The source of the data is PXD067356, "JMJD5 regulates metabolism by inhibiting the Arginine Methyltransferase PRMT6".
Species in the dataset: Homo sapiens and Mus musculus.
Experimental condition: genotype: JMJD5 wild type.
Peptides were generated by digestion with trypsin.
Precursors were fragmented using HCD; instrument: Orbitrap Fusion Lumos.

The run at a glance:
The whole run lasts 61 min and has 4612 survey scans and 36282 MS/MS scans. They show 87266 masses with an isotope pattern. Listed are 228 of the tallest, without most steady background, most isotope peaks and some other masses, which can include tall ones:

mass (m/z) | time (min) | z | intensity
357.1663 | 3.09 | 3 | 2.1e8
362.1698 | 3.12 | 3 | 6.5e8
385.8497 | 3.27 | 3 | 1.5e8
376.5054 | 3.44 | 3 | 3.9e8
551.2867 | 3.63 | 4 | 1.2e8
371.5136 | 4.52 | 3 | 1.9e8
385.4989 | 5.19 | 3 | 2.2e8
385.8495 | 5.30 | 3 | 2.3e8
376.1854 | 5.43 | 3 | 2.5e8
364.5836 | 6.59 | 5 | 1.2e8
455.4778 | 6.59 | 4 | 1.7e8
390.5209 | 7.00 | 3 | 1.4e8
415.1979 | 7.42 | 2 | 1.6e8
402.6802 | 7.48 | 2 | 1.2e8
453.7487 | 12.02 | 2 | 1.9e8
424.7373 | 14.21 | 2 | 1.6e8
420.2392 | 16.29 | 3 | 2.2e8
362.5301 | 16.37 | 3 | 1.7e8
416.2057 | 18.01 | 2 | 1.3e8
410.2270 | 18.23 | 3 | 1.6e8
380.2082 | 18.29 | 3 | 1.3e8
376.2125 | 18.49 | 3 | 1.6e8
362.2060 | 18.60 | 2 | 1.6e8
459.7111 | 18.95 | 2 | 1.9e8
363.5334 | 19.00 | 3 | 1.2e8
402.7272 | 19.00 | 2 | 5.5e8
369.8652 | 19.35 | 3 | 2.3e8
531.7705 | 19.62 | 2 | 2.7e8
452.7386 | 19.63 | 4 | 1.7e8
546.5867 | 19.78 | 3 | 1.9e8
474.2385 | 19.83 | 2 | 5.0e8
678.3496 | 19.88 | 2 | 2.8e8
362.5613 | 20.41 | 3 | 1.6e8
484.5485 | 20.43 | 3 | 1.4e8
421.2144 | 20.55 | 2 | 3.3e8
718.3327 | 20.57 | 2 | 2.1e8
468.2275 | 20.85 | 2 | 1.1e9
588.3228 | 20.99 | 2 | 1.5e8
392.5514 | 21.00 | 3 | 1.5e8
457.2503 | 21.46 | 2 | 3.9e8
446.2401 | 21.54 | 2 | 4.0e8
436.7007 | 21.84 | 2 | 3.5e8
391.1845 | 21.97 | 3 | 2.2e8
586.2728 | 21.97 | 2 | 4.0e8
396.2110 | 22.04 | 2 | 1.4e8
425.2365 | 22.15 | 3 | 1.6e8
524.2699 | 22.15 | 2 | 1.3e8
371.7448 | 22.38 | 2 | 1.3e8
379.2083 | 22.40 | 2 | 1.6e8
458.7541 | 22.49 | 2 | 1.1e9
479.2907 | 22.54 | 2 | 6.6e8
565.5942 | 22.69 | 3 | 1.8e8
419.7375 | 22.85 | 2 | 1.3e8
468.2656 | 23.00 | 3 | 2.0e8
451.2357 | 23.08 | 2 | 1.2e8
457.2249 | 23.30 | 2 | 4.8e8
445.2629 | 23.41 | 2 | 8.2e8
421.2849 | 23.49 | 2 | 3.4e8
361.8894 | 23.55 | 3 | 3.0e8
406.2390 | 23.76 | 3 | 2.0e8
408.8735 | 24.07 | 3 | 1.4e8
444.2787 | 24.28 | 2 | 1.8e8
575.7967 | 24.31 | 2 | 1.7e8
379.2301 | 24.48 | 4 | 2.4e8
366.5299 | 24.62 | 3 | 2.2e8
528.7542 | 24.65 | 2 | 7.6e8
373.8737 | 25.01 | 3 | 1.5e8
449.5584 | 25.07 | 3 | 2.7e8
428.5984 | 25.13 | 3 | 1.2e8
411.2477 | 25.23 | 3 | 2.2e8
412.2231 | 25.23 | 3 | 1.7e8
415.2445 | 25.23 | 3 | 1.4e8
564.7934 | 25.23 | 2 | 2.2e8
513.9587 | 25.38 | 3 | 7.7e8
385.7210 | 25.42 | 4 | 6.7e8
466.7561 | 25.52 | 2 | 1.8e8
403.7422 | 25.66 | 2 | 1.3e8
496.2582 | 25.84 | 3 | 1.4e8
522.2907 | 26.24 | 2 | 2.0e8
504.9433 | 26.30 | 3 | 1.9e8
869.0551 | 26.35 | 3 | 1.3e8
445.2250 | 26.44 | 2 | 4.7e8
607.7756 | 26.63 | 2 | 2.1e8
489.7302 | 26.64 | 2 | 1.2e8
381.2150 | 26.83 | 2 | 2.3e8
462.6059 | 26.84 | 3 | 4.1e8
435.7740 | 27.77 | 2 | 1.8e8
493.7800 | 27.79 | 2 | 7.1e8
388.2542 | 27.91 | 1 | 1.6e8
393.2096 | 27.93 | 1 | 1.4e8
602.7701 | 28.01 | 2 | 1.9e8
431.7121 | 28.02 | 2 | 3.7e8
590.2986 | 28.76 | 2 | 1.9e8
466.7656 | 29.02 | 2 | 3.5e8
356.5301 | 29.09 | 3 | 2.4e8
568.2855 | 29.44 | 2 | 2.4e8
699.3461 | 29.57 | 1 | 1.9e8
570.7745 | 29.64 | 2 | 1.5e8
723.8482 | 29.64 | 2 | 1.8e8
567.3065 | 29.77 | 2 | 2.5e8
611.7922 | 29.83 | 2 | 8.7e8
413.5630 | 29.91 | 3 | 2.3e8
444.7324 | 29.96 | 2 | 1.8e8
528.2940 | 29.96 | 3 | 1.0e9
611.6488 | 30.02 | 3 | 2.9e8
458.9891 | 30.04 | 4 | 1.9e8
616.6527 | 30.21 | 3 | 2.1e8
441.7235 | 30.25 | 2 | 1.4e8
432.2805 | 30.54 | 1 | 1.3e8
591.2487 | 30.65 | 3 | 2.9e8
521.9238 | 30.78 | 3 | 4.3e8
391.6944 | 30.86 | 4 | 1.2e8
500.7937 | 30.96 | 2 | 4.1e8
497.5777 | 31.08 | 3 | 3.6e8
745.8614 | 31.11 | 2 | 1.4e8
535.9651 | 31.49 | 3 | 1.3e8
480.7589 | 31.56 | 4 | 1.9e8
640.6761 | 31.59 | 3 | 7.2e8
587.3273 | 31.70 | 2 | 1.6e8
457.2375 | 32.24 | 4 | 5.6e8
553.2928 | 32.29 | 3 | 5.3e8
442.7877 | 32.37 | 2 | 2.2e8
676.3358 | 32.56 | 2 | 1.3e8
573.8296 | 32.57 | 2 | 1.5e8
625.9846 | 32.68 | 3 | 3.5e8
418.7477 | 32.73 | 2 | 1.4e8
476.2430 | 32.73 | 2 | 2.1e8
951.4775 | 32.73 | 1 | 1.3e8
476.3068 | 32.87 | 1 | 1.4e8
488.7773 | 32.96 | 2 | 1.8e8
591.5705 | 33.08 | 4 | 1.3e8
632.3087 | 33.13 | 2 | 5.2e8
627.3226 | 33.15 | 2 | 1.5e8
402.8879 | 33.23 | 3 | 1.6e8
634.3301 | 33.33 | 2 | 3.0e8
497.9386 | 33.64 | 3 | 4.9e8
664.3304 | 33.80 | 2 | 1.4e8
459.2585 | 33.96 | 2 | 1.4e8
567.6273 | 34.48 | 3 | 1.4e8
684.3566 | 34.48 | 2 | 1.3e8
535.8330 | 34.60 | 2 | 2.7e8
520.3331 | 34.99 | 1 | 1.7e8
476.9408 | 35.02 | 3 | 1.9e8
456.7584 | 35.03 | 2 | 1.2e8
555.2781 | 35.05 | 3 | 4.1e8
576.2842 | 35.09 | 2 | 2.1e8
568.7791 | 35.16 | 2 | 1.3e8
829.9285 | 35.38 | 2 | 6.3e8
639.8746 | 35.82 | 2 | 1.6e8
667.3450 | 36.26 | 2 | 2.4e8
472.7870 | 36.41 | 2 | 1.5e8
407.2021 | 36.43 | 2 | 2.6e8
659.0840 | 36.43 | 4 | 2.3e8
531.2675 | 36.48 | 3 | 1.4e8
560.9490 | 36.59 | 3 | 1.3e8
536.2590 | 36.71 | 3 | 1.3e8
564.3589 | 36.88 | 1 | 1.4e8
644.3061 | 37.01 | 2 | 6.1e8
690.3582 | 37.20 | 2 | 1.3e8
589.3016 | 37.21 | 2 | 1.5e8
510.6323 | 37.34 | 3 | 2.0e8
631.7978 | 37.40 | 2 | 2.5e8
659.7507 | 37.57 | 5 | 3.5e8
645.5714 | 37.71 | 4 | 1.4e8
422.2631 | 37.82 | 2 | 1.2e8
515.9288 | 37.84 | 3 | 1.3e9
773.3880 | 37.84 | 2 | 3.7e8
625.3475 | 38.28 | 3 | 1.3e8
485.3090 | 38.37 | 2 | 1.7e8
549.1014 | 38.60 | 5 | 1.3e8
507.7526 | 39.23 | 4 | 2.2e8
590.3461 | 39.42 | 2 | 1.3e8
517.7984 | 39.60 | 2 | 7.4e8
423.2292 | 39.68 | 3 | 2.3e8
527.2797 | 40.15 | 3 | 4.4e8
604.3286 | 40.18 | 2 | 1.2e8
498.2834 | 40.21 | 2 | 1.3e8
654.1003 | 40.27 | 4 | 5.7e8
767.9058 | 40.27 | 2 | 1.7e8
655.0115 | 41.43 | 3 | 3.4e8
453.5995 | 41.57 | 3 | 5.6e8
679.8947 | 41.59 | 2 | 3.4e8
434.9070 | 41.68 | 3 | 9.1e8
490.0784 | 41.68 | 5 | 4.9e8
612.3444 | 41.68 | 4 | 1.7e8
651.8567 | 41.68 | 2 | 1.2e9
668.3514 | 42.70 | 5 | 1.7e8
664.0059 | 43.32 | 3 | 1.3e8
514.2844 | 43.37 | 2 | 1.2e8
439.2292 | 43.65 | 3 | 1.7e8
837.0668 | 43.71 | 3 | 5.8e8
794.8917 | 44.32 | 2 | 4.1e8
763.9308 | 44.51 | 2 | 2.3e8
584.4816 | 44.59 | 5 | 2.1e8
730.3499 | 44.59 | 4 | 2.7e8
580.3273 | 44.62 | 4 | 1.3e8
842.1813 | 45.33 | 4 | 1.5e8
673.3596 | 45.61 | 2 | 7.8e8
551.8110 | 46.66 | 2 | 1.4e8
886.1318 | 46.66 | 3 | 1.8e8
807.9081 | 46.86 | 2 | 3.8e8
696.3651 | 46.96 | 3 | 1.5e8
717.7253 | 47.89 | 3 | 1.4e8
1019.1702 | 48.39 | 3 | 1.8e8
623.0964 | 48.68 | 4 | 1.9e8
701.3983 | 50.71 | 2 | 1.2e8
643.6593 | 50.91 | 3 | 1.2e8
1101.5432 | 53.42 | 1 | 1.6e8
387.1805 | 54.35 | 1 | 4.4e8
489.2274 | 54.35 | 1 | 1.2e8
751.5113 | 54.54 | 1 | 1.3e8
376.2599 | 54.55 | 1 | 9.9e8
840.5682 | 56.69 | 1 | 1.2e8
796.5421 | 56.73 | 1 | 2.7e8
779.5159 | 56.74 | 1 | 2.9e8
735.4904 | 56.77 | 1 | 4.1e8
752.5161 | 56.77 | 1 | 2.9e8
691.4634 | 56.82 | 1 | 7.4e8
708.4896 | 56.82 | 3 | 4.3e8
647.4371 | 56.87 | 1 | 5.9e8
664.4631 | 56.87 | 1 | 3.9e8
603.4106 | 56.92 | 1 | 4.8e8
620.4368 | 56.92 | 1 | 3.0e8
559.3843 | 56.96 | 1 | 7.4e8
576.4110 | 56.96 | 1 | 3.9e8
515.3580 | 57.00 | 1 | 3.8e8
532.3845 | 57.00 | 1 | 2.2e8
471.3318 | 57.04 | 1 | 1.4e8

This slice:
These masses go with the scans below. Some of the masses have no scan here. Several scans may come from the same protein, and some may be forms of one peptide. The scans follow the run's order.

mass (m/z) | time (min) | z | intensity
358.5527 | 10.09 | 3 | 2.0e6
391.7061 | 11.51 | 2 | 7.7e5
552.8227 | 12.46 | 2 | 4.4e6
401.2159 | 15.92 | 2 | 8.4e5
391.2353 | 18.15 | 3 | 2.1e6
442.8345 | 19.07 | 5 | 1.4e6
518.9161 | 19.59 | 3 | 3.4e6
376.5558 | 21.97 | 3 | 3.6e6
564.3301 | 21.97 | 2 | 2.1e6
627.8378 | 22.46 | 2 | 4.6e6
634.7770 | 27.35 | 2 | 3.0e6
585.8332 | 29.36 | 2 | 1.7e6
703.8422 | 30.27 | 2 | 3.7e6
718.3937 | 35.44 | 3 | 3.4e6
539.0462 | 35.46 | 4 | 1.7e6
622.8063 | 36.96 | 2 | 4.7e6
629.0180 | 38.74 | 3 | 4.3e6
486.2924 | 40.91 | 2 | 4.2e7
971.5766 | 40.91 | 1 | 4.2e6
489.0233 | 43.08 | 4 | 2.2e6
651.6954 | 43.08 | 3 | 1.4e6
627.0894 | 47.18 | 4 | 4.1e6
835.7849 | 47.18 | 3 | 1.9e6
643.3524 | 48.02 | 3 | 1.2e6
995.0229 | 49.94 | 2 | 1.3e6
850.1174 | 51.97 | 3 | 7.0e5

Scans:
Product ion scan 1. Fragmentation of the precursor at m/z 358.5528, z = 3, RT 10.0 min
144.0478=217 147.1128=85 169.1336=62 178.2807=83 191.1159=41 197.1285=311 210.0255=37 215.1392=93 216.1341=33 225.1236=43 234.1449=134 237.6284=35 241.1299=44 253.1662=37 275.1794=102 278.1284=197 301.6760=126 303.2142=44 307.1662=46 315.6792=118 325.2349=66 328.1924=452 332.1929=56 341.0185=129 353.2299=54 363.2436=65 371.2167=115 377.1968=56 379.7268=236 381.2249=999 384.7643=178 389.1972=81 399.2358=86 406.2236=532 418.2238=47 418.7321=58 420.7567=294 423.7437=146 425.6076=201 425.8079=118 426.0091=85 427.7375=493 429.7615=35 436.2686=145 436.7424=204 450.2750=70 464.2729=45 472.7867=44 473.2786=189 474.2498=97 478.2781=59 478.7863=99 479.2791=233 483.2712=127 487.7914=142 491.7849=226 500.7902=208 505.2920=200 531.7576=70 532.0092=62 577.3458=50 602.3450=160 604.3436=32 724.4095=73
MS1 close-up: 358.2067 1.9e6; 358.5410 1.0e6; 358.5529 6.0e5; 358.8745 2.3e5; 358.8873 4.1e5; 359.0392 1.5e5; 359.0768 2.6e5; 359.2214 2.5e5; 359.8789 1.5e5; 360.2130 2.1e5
Fragment assignments: 420.7567 is b7++ | 479.2791 is y8-NH3++ | 487.7914 is y8++ | 234.1449 is y2 | 478.7863 is y8-H2O++ | 147.1128 is y1 | 363.2436 is b6++ | 464.2729 is b8++ | 216.1341 is y2-H2O | 604.3436 is y5
Assignment: VTRLVRDSK (prob. 90%)
From: Delta-1-pyrroline-5-carboxylate synthase (ALDH18A1, P54886)

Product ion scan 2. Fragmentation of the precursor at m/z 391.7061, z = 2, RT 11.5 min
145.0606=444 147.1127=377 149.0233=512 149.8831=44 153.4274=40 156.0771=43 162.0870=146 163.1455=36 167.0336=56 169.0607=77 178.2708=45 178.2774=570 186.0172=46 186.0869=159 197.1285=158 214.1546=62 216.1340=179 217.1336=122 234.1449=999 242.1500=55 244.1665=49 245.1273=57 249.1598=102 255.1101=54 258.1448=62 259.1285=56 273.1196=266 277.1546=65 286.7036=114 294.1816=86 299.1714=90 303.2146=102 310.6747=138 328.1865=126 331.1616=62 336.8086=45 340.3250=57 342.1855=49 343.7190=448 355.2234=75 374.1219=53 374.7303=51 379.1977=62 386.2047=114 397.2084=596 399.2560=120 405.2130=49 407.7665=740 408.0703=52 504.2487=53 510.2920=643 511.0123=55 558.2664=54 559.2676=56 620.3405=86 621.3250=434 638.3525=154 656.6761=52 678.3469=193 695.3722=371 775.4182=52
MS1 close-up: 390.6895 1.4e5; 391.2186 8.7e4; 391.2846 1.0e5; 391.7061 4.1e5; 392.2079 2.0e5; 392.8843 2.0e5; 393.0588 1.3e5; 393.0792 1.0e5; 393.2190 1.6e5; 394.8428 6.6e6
Fragment assignments: 234.1449 is y2 | 510.2920 is y4 | 397.2084 is y3 | 145.0606 is b2 | 621.3250 is y5-NH3 | 147.1127 is y1 | 695.3722 is y6 | 273.1196 is b3 | 678.3469 is y6-NH3 | 216.1340 is y2-H2O | 186.0869 is int(GQ) | 638.3525 is y5 | 310.6747 is y5-H2O++ | 386.2047 is b4 | 249.1598 is int(LY-CO) | 299.1714 is int(GQL) | 620.3405 is y5-H2O | 277.1546 is int(LY) | 379.1977 is y3-H2O | 214.1546 is int(QL-CO) | 245.1273 is a3 | 242.1500 is int(QL) | 255.1101 is b3-H2O | 405.2130 is int(QLY)
Assignment: SGQLYSK (prob. 99%)
From: Potassium channel tetramerisation domain containing 1 (Kctd1, E9Q6T9, Mus musculus)

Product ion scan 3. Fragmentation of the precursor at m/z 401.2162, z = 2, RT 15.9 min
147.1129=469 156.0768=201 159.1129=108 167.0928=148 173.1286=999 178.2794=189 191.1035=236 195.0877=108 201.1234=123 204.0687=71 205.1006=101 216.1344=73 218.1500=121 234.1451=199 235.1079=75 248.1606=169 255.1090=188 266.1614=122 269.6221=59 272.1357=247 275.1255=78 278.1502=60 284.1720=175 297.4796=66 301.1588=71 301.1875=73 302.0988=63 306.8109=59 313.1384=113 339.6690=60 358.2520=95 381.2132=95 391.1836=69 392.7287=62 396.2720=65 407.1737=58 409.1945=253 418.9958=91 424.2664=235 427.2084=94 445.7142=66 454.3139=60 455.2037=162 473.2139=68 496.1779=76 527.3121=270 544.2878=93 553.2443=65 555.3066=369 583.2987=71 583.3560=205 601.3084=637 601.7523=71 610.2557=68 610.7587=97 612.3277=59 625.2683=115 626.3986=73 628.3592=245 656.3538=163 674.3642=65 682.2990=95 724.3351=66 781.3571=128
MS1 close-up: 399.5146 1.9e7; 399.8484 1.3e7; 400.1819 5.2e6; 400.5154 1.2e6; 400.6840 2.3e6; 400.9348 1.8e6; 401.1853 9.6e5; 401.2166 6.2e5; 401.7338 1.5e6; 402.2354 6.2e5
Fragment assignments: 173.1286 is a2 | 601.3084 is y5 | 147.1129 is y1 | 284.1720 is y2 | 455.2037 is int(GPYH) | 201.1234 is b2 | 266.1614 is y2-H2O | 544.2878 is y4 | 301.1588 is y5++
Assignment: SLGPYHK (prob. 85%)
From: Potassium channel tetramerisation domain containing 1 (Kctd1, E9Q6T9, Mus musculus)
Likely interfering peptide: DRHESVGHGEDFSK (4+, m/z 400.68): 234.1451 is y2 | 272.1357 is b2 | 381.2132 is y3 | 409.1945 is b3 | 625.2683 is b5 | 724.3351 is b6 | 781.3571 is b7

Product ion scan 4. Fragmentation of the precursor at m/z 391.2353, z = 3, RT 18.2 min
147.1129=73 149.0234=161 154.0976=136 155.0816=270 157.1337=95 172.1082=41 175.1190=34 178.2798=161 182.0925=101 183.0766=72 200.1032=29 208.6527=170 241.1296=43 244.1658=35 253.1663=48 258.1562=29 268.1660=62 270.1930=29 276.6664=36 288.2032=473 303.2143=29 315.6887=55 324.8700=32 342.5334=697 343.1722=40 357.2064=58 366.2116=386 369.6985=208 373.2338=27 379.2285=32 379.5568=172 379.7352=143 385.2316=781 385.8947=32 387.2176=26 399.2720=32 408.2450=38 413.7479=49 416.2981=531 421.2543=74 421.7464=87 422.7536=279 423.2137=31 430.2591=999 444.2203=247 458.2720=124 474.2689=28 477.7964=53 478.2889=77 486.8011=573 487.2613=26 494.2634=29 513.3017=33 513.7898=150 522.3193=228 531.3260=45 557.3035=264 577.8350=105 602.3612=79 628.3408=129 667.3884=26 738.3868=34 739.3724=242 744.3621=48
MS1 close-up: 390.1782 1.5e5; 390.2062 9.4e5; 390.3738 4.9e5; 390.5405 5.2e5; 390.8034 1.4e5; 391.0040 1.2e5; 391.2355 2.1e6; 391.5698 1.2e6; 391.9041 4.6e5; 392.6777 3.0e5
Fragment assignments: 430.2591 is y7++ | 385.2316 is p-H2O+++ | 486.8011 is y8++ | 416.2981 is y3 | 444.2203 is int(TRAD) | 739.3724 is b7-NH3 | 522.3193 is y9++ | 369.6985 is b7-H2O++ | 208.6527 is y3++ | 379.7352 is y6++ | 182.0925 is b2-H2O | 421.7464 is y7-NH3++ | 602.3612 is y5 | 478.2889 is y8-NH3++ | 421.2543 is y7-H2O++ | 147.1129 is y1 | 183.0766 is b2-NH3 | 477.7964 is y8-H2O++ | 531.3260 is y4 | 172.1082 is a2 | 343.1722 is int(RAD) | 276.6664 is b5-H2O++ | 738.3868 is b7-H2O | 513.3017 is b9++ | 324.8700 is y8+++ | 399.2720 is y3-NH3 | 200.1032 is b2 | 303.2143 is y2 | 258.1562 is int(TR) | 270.1930 is int(LR)
Assignment: QAITRADLRK (prob. 99%)
From: Potassium channel tetramerisation domain containing 1 (Kctd1, E9Q6T9, Mus musculus)

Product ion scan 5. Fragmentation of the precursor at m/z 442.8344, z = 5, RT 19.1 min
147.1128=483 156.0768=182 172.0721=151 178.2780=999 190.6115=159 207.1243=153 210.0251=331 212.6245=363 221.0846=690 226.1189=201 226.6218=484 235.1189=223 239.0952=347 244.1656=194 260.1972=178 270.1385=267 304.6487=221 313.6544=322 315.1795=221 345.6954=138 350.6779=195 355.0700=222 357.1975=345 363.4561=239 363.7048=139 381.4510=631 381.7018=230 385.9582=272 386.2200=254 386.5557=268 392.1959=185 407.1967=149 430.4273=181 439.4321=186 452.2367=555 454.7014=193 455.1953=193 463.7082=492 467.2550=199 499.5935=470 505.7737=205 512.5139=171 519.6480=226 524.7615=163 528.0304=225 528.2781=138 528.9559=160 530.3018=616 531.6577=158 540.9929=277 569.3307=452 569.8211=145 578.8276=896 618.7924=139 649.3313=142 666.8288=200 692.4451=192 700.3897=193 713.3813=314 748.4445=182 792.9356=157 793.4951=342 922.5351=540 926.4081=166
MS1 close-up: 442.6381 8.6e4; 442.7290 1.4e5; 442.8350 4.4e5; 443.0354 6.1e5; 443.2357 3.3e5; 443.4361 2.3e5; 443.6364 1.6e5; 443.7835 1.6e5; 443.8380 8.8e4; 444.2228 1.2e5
Fragment assignments: 578.8276 is y9++ | 530.3018 is y8++ | 452.2367 is b4 | 922.5351 is y7 | 463.7082 is b9++ | 226.6218 is b4++ | 147.1128 is y1 | 793.4951 is y6 | 313.6544 is b6++ | 386.5557 is y9+++ M+1 | 270.1385 is b5++ | 386.2200 is y9+++ | 235.1189 is int(PH) | 304.6487 is b6-H2O++ | 315.1795 is b3 | 455.1953 is b9-NH3++ | 700.3897 is y11++ | 454.7014 is b9-H2O++ | 692.4451 is y5 | 439.4321 is p-NH3^5 | 260.1972 is y2 | 926.4081 is b9 | 528.9559 is y13+++ | 792.9356 is y13++ | 207.1243 is int(PH-CO) | 569.8211 is y9-H2O++
Assignment: TGRHSSGQDKPHETYRLLK (prob. 99%)
From: General transcription factor 3C polypeptide 1 (GTF3C1, Q12789)

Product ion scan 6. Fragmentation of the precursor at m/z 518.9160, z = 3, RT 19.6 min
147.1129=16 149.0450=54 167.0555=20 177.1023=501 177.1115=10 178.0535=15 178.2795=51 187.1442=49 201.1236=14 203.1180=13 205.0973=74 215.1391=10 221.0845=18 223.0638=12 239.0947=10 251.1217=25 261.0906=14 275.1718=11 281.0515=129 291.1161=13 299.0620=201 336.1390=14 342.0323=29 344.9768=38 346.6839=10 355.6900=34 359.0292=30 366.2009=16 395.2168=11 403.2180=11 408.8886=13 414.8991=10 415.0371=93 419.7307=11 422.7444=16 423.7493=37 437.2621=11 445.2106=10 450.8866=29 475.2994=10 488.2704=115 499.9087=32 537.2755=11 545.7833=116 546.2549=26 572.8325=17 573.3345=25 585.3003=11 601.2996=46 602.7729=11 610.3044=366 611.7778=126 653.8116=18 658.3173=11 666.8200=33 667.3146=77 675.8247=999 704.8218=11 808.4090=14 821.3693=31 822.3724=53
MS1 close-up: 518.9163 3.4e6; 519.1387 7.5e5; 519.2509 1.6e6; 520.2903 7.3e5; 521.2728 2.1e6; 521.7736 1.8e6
Fragment assignments: 675.8247 is y11++ | 177.1023 is a2 | 610.3044 is y10++ | 545.7833 is y9++ | 488.2704 is y8++ | 667.3146 is y11-NH3++ | 205.0973 is b2 | 601.2996 is y10-H2O++ | 423.7493 is y7++ | 666.8200 is y11-H2O++ | 499.9087 is y12+++ | 450.8866 is y11+++ | 147.1129 is y1 | 261.0906 is int(ME) | 336.1390 is b3 | 537.2755 is y9-NH3++ | 704.8218 is b12++
Assignment: GFMEDEGRQRTTK (prob. 99%)
From: General transcription factor 3C polypeptide 1 (GTF3C1, Q12789)

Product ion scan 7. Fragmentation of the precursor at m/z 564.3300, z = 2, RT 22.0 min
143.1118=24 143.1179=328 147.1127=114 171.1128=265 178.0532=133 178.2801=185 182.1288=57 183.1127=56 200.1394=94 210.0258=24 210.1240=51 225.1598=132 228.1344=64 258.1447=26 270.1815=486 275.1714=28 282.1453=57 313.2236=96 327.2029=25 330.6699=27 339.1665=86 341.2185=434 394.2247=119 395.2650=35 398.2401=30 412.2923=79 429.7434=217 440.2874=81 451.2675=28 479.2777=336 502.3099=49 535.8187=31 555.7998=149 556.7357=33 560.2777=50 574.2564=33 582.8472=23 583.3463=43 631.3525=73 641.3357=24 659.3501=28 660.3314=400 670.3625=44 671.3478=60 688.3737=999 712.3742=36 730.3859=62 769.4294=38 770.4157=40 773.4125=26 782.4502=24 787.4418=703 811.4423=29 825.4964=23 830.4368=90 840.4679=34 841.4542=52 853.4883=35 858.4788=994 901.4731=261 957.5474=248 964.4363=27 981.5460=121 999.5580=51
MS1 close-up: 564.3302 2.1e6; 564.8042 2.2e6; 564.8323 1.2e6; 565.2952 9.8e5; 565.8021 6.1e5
Fragment assignments: 688.3737 is y6 | 858.4788 is y8 | 787.4418 is y7 | 270.1815 is b3 | 341.2185 is b4 | 479.2777 is y9++ | 143.1179 is a2 | 171.1128 is b2 | 957.5474 is y9 | 429.7434 is y8++ | 981.5460 is b10 | 394.2247 is y7++ | 147.1127 is y1 | 313.2236 is a4 | 440.2874 is b5 | 412.2923 is a5 | 631.3525 is y5 | 671.3478 is y6-NH3 | 841.4542 is y8-NH3 | 502.3099 is y4 | 670.3625 is y6-H2O | 770.4157 is y7-NH3 | 769.4294 is y7-H2O | 853.4883 is b9 | 840.4679 is y8-H2O | 535.8187 is y10++ | 275.1714 is y2 | 258.1447 is y2-NH3 | 327.2029 is int(VAVG) | 782.4502 is b8 | 825.4964 is a9
Assignment: GLVAVGERAQK (prob. 99%)
From: Protein SON (SON, P18583)
Likely interfering peptide: QVAGLPNNSTK (2+, m/z 564.80): 228.1344 is b2 | 660.3314 is y6 | 773.4125 is y7 | 830.4368 is y8 | 901.4731 is y9

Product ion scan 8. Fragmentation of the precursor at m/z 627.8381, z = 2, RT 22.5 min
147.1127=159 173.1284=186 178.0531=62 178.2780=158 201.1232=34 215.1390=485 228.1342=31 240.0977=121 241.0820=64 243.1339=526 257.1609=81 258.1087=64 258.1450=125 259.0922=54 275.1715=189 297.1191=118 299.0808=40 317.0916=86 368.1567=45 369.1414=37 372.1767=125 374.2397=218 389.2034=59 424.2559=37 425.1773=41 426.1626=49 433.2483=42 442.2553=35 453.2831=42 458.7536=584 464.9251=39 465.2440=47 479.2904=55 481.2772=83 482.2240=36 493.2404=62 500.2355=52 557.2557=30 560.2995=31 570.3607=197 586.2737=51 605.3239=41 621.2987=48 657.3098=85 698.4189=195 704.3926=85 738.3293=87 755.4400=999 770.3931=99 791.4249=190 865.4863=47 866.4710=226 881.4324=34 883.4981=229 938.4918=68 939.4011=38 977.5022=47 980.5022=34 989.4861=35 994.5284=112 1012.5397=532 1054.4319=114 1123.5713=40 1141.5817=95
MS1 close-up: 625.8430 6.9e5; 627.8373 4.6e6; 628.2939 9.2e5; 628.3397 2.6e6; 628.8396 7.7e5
Fragment assignments: 755.4400 is y8 | 1012.5397 is y10 | 243.1339 is b2 | 215.1390 is a2 | 883.4981 is y9 | 866.4710 is y9-NH3 | 374.2397 is y3 | 570.3607 is y5 | 698.4189 is y7 | 275.1715 is y2 | 147.1127 is y1 | 258.1450 is y2-NH3 | 372.1767 is b3 | 240.0977 is int(EQ-H2O) | 994.5284 is y10-H2O | 1141.5817 is y11 | 257.1609 is y2-H2O | 258.1087 is int(EQ) | 241.0820 is int(EE-H2O) | 259.0922 is int(EE) | 500.2355 is b4 | 1123.5713 is y11-H2O | 424.2559 is int(PVVQ) | 482.2240 is b4-H2O | 442.2553 is y9++ | 980.5022 is b10 | 881.4324 is b9 | 228.1342 is int(VQ) | 557.2557 is b5
Assignment: LEEQGAGPVVQK (prob. 99%)
From: Potassium channel tetramerisation domain containing 1 (Kctd1, E9Q6T9, Mus musculus)

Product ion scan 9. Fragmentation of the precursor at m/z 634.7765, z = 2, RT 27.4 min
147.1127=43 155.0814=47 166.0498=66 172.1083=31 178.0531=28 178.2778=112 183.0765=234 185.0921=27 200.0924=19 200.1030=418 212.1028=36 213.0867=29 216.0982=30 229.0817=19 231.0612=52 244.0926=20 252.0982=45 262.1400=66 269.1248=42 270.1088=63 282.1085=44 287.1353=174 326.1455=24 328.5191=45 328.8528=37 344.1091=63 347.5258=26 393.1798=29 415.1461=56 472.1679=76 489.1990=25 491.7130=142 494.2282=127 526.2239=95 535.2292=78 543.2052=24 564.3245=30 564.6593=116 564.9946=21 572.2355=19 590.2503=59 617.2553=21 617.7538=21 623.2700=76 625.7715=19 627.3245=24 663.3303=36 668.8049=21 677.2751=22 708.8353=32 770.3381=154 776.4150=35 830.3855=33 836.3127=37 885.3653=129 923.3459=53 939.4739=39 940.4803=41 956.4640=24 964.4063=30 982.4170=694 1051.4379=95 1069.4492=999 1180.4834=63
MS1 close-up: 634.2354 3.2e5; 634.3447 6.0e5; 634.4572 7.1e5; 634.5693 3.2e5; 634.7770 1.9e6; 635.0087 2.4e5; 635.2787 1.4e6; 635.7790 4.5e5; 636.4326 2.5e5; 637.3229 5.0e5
Fragment assignments: 1069.4492 is y9 | 982.4170 is y8 | 200.1030 is b2 | 183.0765 is b2-NH3 | 287.1353 is b3 | 770.3381 is y6 | 491.7130 is y8++ | 885.3653 is y7 | 494.2282 is y4 | 1051.4379 is y9-H2O | 526.2239 is y9-H2O++ | 535.2292 is y9++ | 623.2700 is y5 | 262.1400 is y2 | 1180.4834 is y10-NH3 | 270.1088 is b3-NH3 | 590.2503 is y10-H2O++ | 147.1127 is y1 | 269.1248 is b3-H2O | 172.1083 is a2 | 216.0982 is int(QS) | 964.4063 is y8-H2O | 213.0867 is int(PD) | 393.1798 is y3 | 185.0921 is int(SP) | 489.1990 is int(PDFE) | 625.7715 is p-H2O++
Assignment: AQSPDFETMDK (prob. 99%)
From: Potassium channel tetramerisation domain containing 1 (Kctd1, E9Q6T9, Mus musculus)

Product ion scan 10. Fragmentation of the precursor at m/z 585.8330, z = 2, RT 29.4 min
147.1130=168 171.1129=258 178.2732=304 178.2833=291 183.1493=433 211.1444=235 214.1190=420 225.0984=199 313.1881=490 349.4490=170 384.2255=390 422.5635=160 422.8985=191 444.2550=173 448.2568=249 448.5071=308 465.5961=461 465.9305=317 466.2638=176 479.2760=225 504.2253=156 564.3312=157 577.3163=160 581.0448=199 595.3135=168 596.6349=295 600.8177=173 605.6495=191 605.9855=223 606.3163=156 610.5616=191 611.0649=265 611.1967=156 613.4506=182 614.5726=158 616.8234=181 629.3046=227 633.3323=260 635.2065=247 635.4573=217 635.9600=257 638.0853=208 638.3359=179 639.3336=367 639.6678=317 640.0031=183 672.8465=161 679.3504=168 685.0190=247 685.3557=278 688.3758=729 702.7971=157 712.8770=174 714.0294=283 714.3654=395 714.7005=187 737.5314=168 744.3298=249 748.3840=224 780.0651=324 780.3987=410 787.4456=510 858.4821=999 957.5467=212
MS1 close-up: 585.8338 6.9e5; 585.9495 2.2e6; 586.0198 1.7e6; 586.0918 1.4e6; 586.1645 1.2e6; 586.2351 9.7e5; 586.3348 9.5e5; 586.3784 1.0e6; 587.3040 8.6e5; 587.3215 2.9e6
Compared with scan 7, the neutral mass is about 43.01 Da heavier. The peaks in common include that scan's y1, y6, y7, y8, y9 and y9++. Shifted by that mass: that scan's b2 to 214.1190, b3 to 313.1881, b4 to 384.2255.
Fragment assignments: 858.4821 is y8 | 688.3758 is y6 | 787.4456 is y7 | 313.1881 is b3 | 214.1190 is b2 | 384.2255 is b4 | 479.2760 is y9++ | 957.5467 is y9 | 147.1130 is y1 | 577.3163 is p-NH3++
Assignment: (carb)-GLVAVGERAQK (prob. 85%)
From: Protein SON (SON, P18583)

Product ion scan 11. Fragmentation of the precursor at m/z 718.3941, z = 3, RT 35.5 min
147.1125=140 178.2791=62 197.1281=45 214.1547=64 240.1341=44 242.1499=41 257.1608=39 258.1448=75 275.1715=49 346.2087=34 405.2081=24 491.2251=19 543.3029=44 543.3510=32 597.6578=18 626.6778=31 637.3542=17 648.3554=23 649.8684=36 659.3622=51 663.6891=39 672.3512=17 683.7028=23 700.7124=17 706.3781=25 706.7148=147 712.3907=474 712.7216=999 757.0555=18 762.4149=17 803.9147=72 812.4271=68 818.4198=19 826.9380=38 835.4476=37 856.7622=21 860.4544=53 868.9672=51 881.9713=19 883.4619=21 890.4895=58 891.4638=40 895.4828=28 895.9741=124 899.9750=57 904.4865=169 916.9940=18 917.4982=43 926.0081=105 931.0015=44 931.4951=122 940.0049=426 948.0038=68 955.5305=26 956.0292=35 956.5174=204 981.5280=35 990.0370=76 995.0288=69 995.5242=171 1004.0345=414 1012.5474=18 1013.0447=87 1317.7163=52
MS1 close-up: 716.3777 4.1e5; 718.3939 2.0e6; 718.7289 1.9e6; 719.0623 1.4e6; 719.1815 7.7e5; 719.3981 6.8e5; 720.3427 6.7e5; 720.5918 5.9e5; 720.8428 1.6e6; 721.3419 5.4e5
Fragment assignments: 712.7216 is p-NH3+++ | 712.3907 is b11++ | 940.0049 is b16++ | 1004.0345 is b17++ | 956.5174 is y16++ | 995.5242 is b17-NH3++ | 904.4865 is b15++ | 147.1125 is y1 | 895.9741 is b15-NH3++ | 931.4951 is b16-NH3++ | 258.1448 is y2-NH3 | 803.9147 is b13-NH3++ | 995.0288 is b17-H2O++ | 812.4271 is b13++ | 948.0038 is y16-NH3++ | 214.1547 is a2 | 899.9750 is y15++ | 860.4544 is b14-NH3++ | 868.9672 is b14++ | 275.1715 is y2 | 931.0015 is b16-H2O++ | 242.1499 is b2 | 891.4638 is y15-NH3++ | 257.1608 is y2-H2O | 826.9380 is y14-NH3++ | 835.4476 is y14++ | 649.8684 is y11++ | 346.2087 is y3 | 895.4828 is b15-H2O++ | 648.3554 is b10++ | 762.4149 is y13-NH3++
Assignment: QLLEELERQRQAELAAQK (prob. 99%)
From: Arginine and glutamate-rich protein 1 (ARGLU1, Q9NWB6)

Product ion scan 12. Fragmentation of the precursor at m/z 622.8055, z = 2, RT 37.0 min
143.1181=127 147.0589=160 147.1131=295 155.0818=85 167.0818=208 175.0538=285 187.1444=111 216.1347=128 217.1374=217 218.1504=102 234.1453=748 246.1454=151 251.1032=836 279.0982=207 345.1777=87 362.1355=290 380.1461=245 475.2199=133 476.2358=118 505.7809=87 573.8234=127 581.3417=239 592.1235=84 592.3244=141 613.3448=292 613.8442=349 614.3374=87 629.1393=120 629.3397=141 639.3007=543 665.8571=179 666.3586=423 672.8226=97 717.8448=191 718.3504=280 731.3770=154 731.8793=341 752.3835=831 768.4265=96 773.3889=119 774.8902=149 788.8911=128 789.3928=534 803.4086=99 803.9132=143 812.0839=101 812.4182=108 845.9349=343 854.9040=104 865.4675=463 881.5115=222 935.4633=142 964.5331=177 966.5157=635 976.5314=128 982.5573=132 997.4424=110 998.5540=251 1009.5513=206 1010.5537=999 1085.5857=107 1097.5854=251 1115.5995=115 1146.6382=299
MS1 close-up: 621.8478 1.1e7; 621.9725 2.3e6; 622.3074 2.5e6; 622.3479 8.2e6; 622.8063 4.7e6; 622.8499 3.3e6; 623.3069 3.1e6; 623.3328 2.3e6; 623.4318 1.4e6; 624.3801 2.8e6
Fragment assignments: 251.1032 is a2 | 752.3835 is y6 | 966.5157 is y8 | 639.3007 is y5 | 865.4675 is y7 | 147.1131 is y1 | 362.1355 is b3-H2O | 380.1461 is b3 | 279.0982 is b2 | 475.2199 is b4-H2O | 476.2358 is y4 | 218.1504 is y2
Assignment: DYTLLYEEAK (prob. 99%)
From: Potassium channel tetramerisation domain containing 1 (Kctd1, E9Q6T9, Mus musculus)

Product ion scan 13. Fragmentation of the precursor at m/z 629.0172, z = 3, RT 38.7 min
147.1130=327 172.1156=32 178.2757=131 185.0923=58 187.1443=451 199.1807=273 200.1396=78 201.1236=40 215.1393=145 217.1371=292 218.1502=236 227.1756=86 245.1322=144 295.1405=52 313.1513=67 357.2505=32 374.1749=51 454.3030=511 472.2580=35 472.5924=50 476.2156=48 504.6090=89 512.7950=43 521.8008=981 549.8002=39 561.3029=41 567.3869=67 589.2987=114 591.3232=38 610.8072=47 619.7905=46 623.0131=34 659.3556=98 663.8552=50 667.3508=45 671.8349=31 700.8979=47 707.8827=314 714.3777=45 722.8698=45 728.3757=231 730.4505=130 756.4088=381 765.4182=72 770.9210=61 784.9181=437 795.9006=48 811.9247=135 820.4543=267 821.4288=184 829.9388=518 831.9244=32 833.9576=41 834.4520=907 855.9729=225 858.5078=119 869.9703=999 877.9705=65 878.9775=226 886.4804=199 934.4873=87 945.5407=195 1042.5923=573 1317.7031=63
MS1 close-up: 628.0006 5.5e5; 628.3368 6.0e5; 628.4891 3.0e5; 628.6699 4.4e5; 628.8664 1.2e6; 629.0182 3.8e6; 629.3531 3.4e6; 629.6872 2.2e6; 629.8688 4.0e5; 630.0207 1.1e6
Fragment assignments: 869.9703 is b15++ | 834.4520 is b14++ | 829.9388 is y14++ | 784.9181 is b13++ | 756.4088 is y13-H2O++ | 147.1130 is y1 | 199.1807 is a2 | 218.1502 is y2 | 728.3757 is b12++ | 886.4804 is y15++ | 821.4288 is y14-NH3++ | 227.1756 is b2 | 200.1396 is y2-H2O | 765.4182 is y13++ | 877.9705 is y15-NH3++ | 663.8552 is b11++ | 700.8979 is y12++ | 201.1236 is y2-NH3 | 549.8002 is b9++ | 591.3232 is y15+++ | 623.0131 is p-H2O+++
Assignment: LIEEETARRVEELVAK (prob. 99%)
From: Arginine and glutamate-rich protein 1 (ARGLU1, Q9NWB6)
Likely interfering peptide: TLPSQYLPPIK (2+, m/z 628.87): 215.1393 is b2 | 357.2505 is y3 | 454.3030 is y4 | 567.3869 is y5 | 730.4505 is y6 | 858.5078 is y7 | 945.5407 is y8 | 1042.5923 is y9

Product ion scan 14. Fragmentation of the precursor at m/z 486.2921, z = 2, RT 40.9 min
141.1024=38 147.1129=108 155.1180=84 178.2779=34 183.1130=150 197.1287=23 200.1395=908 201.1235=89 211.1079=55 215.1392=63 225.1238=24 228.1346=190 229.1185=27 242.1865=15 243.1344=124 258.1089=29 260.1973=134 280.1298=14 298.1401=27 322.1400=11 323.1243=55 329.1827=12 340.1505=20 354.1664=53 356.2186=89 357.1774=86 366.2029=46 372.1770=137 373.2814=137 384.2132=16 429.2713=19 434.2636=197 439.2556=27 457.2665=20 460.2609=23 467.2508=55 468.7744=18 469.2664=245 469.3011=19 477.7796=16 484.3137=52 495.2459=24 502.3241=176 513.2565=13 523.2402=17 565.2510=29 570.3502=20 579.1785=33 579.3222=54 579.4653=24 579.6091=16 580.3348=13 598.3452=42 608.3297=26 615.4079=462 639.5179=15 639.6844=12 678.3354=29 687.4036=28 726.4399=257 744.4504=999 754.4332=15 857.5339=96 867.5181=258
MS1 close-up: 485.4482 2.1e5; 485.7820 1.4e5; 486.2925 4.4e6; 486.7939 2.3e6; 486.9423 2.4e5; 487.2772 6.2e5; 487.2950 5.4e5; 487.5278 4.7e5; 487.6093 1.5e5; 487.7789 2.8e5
Fragment assignments: 744.4504 is y6 | 200.1395 is a2 | 615.4079 is y5 | 726.4399 is y6-H2O | 228.1346 is b2 | 502.3241 is y4 | 372.1770 is int(EIE) | 373.2814 is y3 | 260.1973 is y2 | 243.1344 is int(LE) | 147.1129 is y1 | 857.5339 is y7 | 356.2186 is int(LEI) | 357.1774 is b3 | 215.1392 is int(LE-CO) | 211.1079 is b2-NH3 | 354.1664 is int(EIE-H2O) | 484.3137 is y4-H2O | 225.1238 is int(LE-H2O) | 340.1505 is b3-NH3 | 429.2713 is y7++ | 469.3011 is int(IELL) | 477.7796 is p-NH3++ | 242.1865 is y2-H2O | 329.1827 is a3
Assignment: NLEIELLK (prob. 98%)
From: HAUS augmin-like complex subunit 2 (HAUS2, Q9NVX0)

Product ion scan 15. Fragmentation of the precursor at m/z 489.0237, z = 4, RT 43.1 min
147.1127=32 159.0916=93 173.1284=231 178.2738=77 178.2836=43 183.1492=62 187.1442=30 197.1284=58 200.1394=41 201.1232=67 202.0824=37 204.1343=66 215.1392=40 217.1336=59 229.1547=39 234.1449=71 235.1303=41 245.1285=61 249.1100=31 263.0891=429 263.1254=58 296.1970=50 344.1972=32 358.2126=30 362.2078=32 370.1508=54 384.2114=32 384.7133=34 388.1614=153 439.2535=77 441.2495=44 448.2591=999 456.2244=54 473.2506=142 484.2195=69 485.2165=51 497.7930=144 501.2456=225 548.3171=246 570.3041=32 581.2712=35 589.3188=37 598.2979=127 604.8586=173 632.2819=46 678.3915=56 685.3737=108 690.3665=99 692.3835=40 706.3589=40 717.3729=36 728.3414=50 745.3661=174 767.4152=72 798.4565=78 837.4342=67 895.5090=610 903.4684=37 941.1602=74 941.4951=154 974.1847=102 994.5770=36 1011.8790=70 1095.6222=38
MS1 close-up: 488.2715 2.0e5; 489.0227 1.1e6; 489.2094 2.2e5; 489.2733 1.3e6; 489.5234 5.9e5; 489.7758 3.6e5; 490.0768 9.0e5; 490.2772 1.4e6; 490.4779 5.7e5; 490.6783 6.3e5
Fragment assignments: 448.2591 is y8++ | 895.5090 is y8 | 548.3171 is y10++ | 173.1284 is int(TV-CO) | 501.2456 is b4 | 745.3661 is b6 | 604.8586 is y11++ | 941.4951 is b8-H2O | 388.1614 is b3 | 497.7930 is y9++ | 473.2506 is a4 | 598.2979 is b5 | 685.3737 is y6 | 159.0916 is imm(W) | 798.4565 is y7 | 439.2535 is y8-H2O++ | 484.2195 is b4-NH3 | 201.1232 is int(TV) | 204.1343 is y2 | 245.1285 is int(PF) | 217.1336 is int(PF-CO) | 197.1284 is int(VP) | 678.3915 is y12++ | 370.1508 is b3-H2O | 728.3414 is b6-NH3 | 692.3835 is int(PLSRTH) | 215.1392 is int(IT) | 1095.6222 is y10 | 202.0824 is int(SN) | 717.3729 is a6 | 994.5770 is y9 | 581.2712 is b5-NH3 | 344.1972 is int(FIT-H2O) | 362.2078 is int(FIT) | 570.3041 is a5 | 147.1127 is y1 | 187.1442 is int(IT-CO) | 358.2126 is int(IPF)
Assignment: WSNIPFITVPLSRTHGK (prob. 99%)
From: Delta-1-pyrroline-5-carboxylate synthase (ALDH18A1, P54886)

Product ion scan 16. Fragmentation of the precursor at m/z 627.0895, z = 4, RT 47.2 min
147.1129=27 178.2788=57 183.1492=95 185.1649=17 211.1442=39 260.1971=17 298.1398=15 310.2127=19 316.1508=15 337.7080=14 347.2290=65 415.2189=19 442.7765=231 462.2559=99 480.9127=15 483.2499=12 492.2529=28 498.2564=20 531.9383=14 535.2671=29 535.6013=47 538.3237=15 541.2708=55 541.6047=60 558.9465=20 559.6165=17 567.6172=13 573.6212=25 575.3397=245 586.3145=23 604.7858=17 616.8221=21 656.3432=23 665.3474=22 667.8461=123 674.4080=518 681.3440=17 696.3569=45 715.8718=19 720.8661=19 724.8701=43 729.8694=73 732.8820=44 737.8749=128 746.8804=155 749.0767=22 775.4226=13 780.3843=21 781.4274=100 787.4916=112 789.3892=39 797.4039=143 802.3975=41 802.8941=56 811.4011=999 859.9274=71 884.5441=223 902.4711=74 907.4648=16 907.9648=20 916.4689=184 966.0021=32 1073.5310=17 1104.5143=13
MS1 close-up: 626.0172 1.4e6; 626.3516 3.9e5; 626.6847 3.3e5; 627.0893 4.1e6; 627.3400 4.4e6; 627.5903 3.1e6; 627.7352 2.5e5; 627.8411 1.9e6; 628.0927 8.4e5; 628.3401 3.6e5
Fragment assignments: 811.4011 is b14++ | 674.4080 is y6 | 575.3397 is y5 | 442.7765 is y8++ | 884.5441 is y8 | 916.4689 is b16++ | 746.8804 is b13++ | 737.8749 is b13-H2O++ | 667.8461 is b11++ | 787.4916 is y7 | 781.4274 is y21+++ | 462.2559 is y4 | 183.1492 is int(PI-CO) | 859.9274 is b15++ | 347.2290 is y3 | 541.6047 is b14+++ M+1 | 802.8941 is b14-NH3++ | 541.2708 is b14+++ | 696.3569 is b12++ | 802.3975 is b14-H2O++ | 211.1442 is int(PI) | 966.0021 is b17++ | 147.1129 is y1 | 573.6212 is b15+++ | 749.0767 is y20+++ | 498.2564 is b13+++ | 907.9648 is b16-NH3++ | 310.2127 is int(PIV) | 415.2189 is int(VLDS) | 260.1971 is y2 | 907.4648 is b16-H2O++ | 298.1398 is int(LDS-H2O) | 538.3237 is int(PIVLD) | 316.1508 is int(LDS) | 337.7080 is y6++
Assignment: YPESRIGRLFDGTEPIVLDSLK (prob. 99%)
From: Potassium channel tetramerisation domain containing 1 (Kctd1, E9Q6T9, Mus musculus)

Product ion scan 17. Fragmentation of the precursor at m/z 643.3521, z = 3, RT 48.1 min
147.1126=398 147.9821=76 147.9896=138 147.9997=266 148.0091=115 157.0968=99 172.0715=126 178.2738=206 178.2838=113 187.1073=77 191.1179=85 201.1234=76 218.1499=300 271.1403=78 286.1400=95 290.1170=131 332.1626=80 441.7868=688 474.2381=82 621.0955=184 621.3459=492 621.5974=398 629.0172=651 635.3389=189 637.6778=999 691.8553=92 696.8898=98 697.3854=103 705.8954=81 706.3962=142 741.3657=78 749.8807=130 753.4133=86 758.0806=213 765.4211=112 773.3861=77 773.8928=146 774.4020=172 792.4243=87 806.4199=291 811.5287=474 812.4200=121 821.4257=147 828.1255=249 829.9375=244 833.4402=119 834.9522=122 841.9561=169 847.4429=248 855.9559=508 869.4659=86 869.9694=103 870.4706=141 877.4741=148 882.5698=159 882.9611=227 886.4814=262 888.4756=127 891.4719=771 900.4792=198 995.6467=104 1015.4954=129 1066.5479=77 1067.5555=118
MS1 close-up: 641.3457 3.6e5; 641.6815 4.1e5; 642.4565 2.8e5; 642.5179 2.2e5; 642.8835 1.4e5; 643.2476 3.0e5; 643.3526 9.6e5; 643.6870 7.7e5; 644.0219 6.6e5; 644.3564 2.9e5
Fragment assignments: 637.6778 is p-NH3+++ | 891.4719 is b15++ | 855.9559 is b14++ | 147.1126 is y1 | 218.1499 is y2 | 806.4199 is b13++ | 886.4814 is y15++ | 847.4429 is b14-NH3++ | 829.9375 is y14++ | 882.9611 is b15-NH3++ | 877.4741 is y15-H2O++ | 821.4257 is y14-NH3++ | 749.8807 is b12++ | 765.4211 is y13++ | 157.0968 is b1 | 741.3657 is b12-NH3++ | 201.1234 is y2-NH3
Assignment: (carb)-LIEEETARRVEELVAK (prob. 40%)
From: Arginine and glutamate-rich protein 1 (ARGLU1, Q9NWB6), if the peptide is right

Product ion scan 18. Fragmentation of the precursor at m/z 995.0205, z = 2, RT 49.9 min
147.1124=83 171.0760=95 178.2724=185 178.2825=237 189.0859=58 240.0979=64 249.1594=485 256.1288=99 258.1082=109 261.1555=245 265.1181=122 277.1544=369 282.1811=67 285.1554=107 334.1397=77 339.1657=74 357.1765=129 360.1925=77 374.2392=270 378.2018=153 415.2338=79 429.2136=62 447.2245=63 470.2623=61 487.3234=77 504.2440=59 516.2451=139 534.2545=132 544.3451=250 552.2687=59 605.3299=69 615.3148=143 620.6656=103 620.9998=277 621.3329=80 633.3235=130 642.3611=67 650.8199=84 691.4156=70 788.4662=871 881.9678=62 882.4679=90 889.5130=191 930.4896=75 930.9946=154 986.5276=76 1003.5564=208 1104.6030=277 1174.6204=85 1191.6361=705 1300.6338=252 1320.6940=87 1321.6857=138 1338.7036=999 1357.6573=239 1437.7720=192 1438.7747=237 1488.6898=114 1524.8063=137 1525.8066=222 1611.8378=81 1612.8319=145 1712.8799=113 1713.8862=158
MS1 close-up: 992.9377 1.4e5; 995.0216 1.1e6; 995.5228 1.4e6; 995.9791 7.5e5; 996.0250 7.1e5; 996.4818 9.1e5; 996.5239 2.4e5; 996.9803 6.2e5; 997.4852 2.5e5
Fragment assignments: 1338.7036 is y12 | 788.4662 is y7 | 1191.6361 is y11 | 249.1594 is a2 | 277.1544 is b2 | 1104.6030 is y10 | 374.2392 is y3 | 544.3451 is y5 | 261.1555 is y2 | 1438.7747 is y13 M+1 | 1525.8066 is y14 M+1 | 1003.5564 is y9 | 1437.7720 is y13 | 889.5130 is y8 | 1713.8862 is y16 M+1 | 378.2018 is b3 | 1612.8319 is y15 M+1 | 1321.6857 is y12-NH3 | 1524.8063 is y14 | 534.2545 is b5-H2O | 633.3235 is b6-H2O | 265.1181 is int(YT) | 1712.8799 is y16 | 171.0760 is int(TS-H2O) | 1320.6940 is y12-H2O | 147.1124 is y1 | 1611.8378 is y15 | 415.2338 is int(PFGL) | 487.3234 is y4 | 360.1925 is b3-H2O | 986.5276 is y9-NH3 | 691.4156 is y6 | 642.3611 is int(PFGLLN) | 447.2245 is b4-H2O | 552.2687 is b5 | 189.0859 is int(TS)
Assignment: LYTSSVFSTNTPFGLLNK (prob. 99%)
From: Potassium channel tetramerisation domain containing 1 (Kctd1, E9Q6T9, Mus musculus)
Likely interfering peptide: NGIAFMGPPSQAMWALGDK (2+, m/z 995.98): 285.1554 is b3 | 1300.6338 is y12 | 1357.6573 is y13 | 1488.6898 is y14

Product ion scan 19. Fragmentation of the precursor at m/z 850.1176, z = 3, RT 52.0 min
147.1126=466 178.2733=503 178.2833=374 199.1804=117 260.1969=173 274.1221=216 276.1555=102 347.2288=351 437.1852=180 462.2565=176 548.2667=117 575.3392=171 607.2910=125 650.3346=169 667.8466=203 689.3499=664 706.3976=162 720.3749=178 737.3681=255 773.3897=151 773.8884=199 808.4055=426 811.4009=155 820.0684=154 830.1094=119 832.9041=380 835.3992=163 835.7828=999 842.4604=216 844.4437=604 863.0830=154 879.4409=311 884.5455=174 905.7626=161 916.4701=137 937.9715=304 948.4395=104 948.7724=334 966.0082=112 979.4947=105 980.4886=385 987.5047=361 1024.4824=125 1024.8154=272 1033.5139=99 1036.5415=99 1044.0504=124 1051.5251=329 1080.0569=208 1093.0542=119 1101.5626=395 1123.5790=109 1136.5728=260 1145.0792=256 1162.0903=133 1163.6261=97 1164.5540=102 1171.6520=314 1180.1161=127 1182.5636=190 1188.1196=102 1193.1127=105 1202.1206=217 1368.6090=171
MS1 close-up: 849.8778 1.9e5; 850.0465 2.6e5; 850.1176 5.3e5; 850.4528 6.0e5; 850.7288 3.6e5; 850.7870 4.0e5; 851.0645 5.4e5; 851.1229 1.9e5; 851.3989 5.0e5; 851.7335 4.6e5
Fragment assignments: none made
Assignment: unknown

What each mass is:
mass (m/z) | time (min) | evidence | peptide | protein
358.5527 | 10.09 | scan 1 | VTRLVRDSK | ALDH18A1
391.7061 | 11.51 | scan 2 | SGQLYSK | Kctd1
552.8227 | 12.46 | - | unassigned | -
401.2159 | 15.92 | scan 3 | SLGPYHK | Kctd1
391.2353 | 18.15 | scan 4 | QAITRADLRK | Kctd1
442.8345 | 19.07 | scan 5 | TGRHSSGQDKPHETYRLLK | GTF3C1
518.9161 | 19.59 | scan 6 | GFMEDEGRQRTTK | GTF3C1
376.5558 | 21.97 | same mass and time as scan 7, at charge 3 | GLVAVGERAQK | SON
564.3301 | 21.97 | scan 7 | GLVAVGERAQK | SON
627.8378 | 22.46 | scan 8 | LEEQGAGPVVQK | Kctd1
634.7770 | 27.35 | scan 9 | AQSPDFETMDK | Kctd1
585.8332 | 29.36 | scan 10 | (carb)-GLVAVGERAQK | SON
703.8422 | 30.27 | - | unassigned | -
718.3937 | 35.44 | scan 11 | QLLEELERQRQAELAAQK | ARGLU1
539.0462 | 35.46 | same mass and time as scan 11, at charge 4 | QLLEELERQRQAELAAQK | ARGLU1
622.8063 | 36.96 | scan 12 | DYTLLYEEAK | Kctd1
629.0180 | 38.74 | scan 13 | LIEEETARRVEELVAK | ARGLU1
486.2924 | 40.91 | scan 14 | NLEIELLK | HAUS2
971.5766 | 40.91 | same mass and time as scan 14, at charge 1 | NLEIELLK | HAUS2
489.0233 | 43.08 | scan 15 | WSNIPFITVPLSRTHGK | ALDH18A1
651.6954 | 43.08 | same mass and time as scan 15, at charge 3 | WSNIPFITVPLSRTHGK | ALDH18A1
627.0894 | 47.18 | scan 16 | YPESRIGRLFDGTEPIVLDSLK | Kctd1
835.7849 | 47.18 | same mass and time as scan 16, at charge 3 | YPESRIGRLFDGTEPIVLDSLK | Kctd1
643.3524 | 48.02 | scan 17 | (carb)-LIEEETARRVEELVAK (only a guess) | ARGLU1, if the peptide is right
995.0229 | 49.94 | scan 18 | LYTSSVFSTNTPFGLLNK | Kctd1
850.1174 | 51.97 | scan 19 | unassigned | -

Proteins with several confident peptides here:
- Scans 1 and 15: 2 peptides of Delta-1-pyrroline-5-carboxylate synthase (ALDH18A1, P54886). These scans cover residues 43-59 and 597-605 of its 795 residues.
- Scans 2, 3, 4, 8, 9, 12, 16 and 18: 8 peptides of Potassium channel tetramerisation domain containing 1 (Kctd1, E9Q6T9, Mus musculus). These scans cover residues 186-196, 214-220, 265-304, 345-351, 655-676 and 708-717 of its 861 residues.
- Scans 5 and 6: 2 peptides of General transcription factor 3C polypeptide 1 (GTF3C1, Q12789). These scans cover residues 415-427 and 598-616 of its 2109 residues.
- Scans 11 and 13: 2 peptides of Arginine and glutamate-rich protein 1 (ARGLU1, Q9NWB6). These scans cover residues 125-140 and 171-188 of its 273 residues. Scan 17 may belong here too.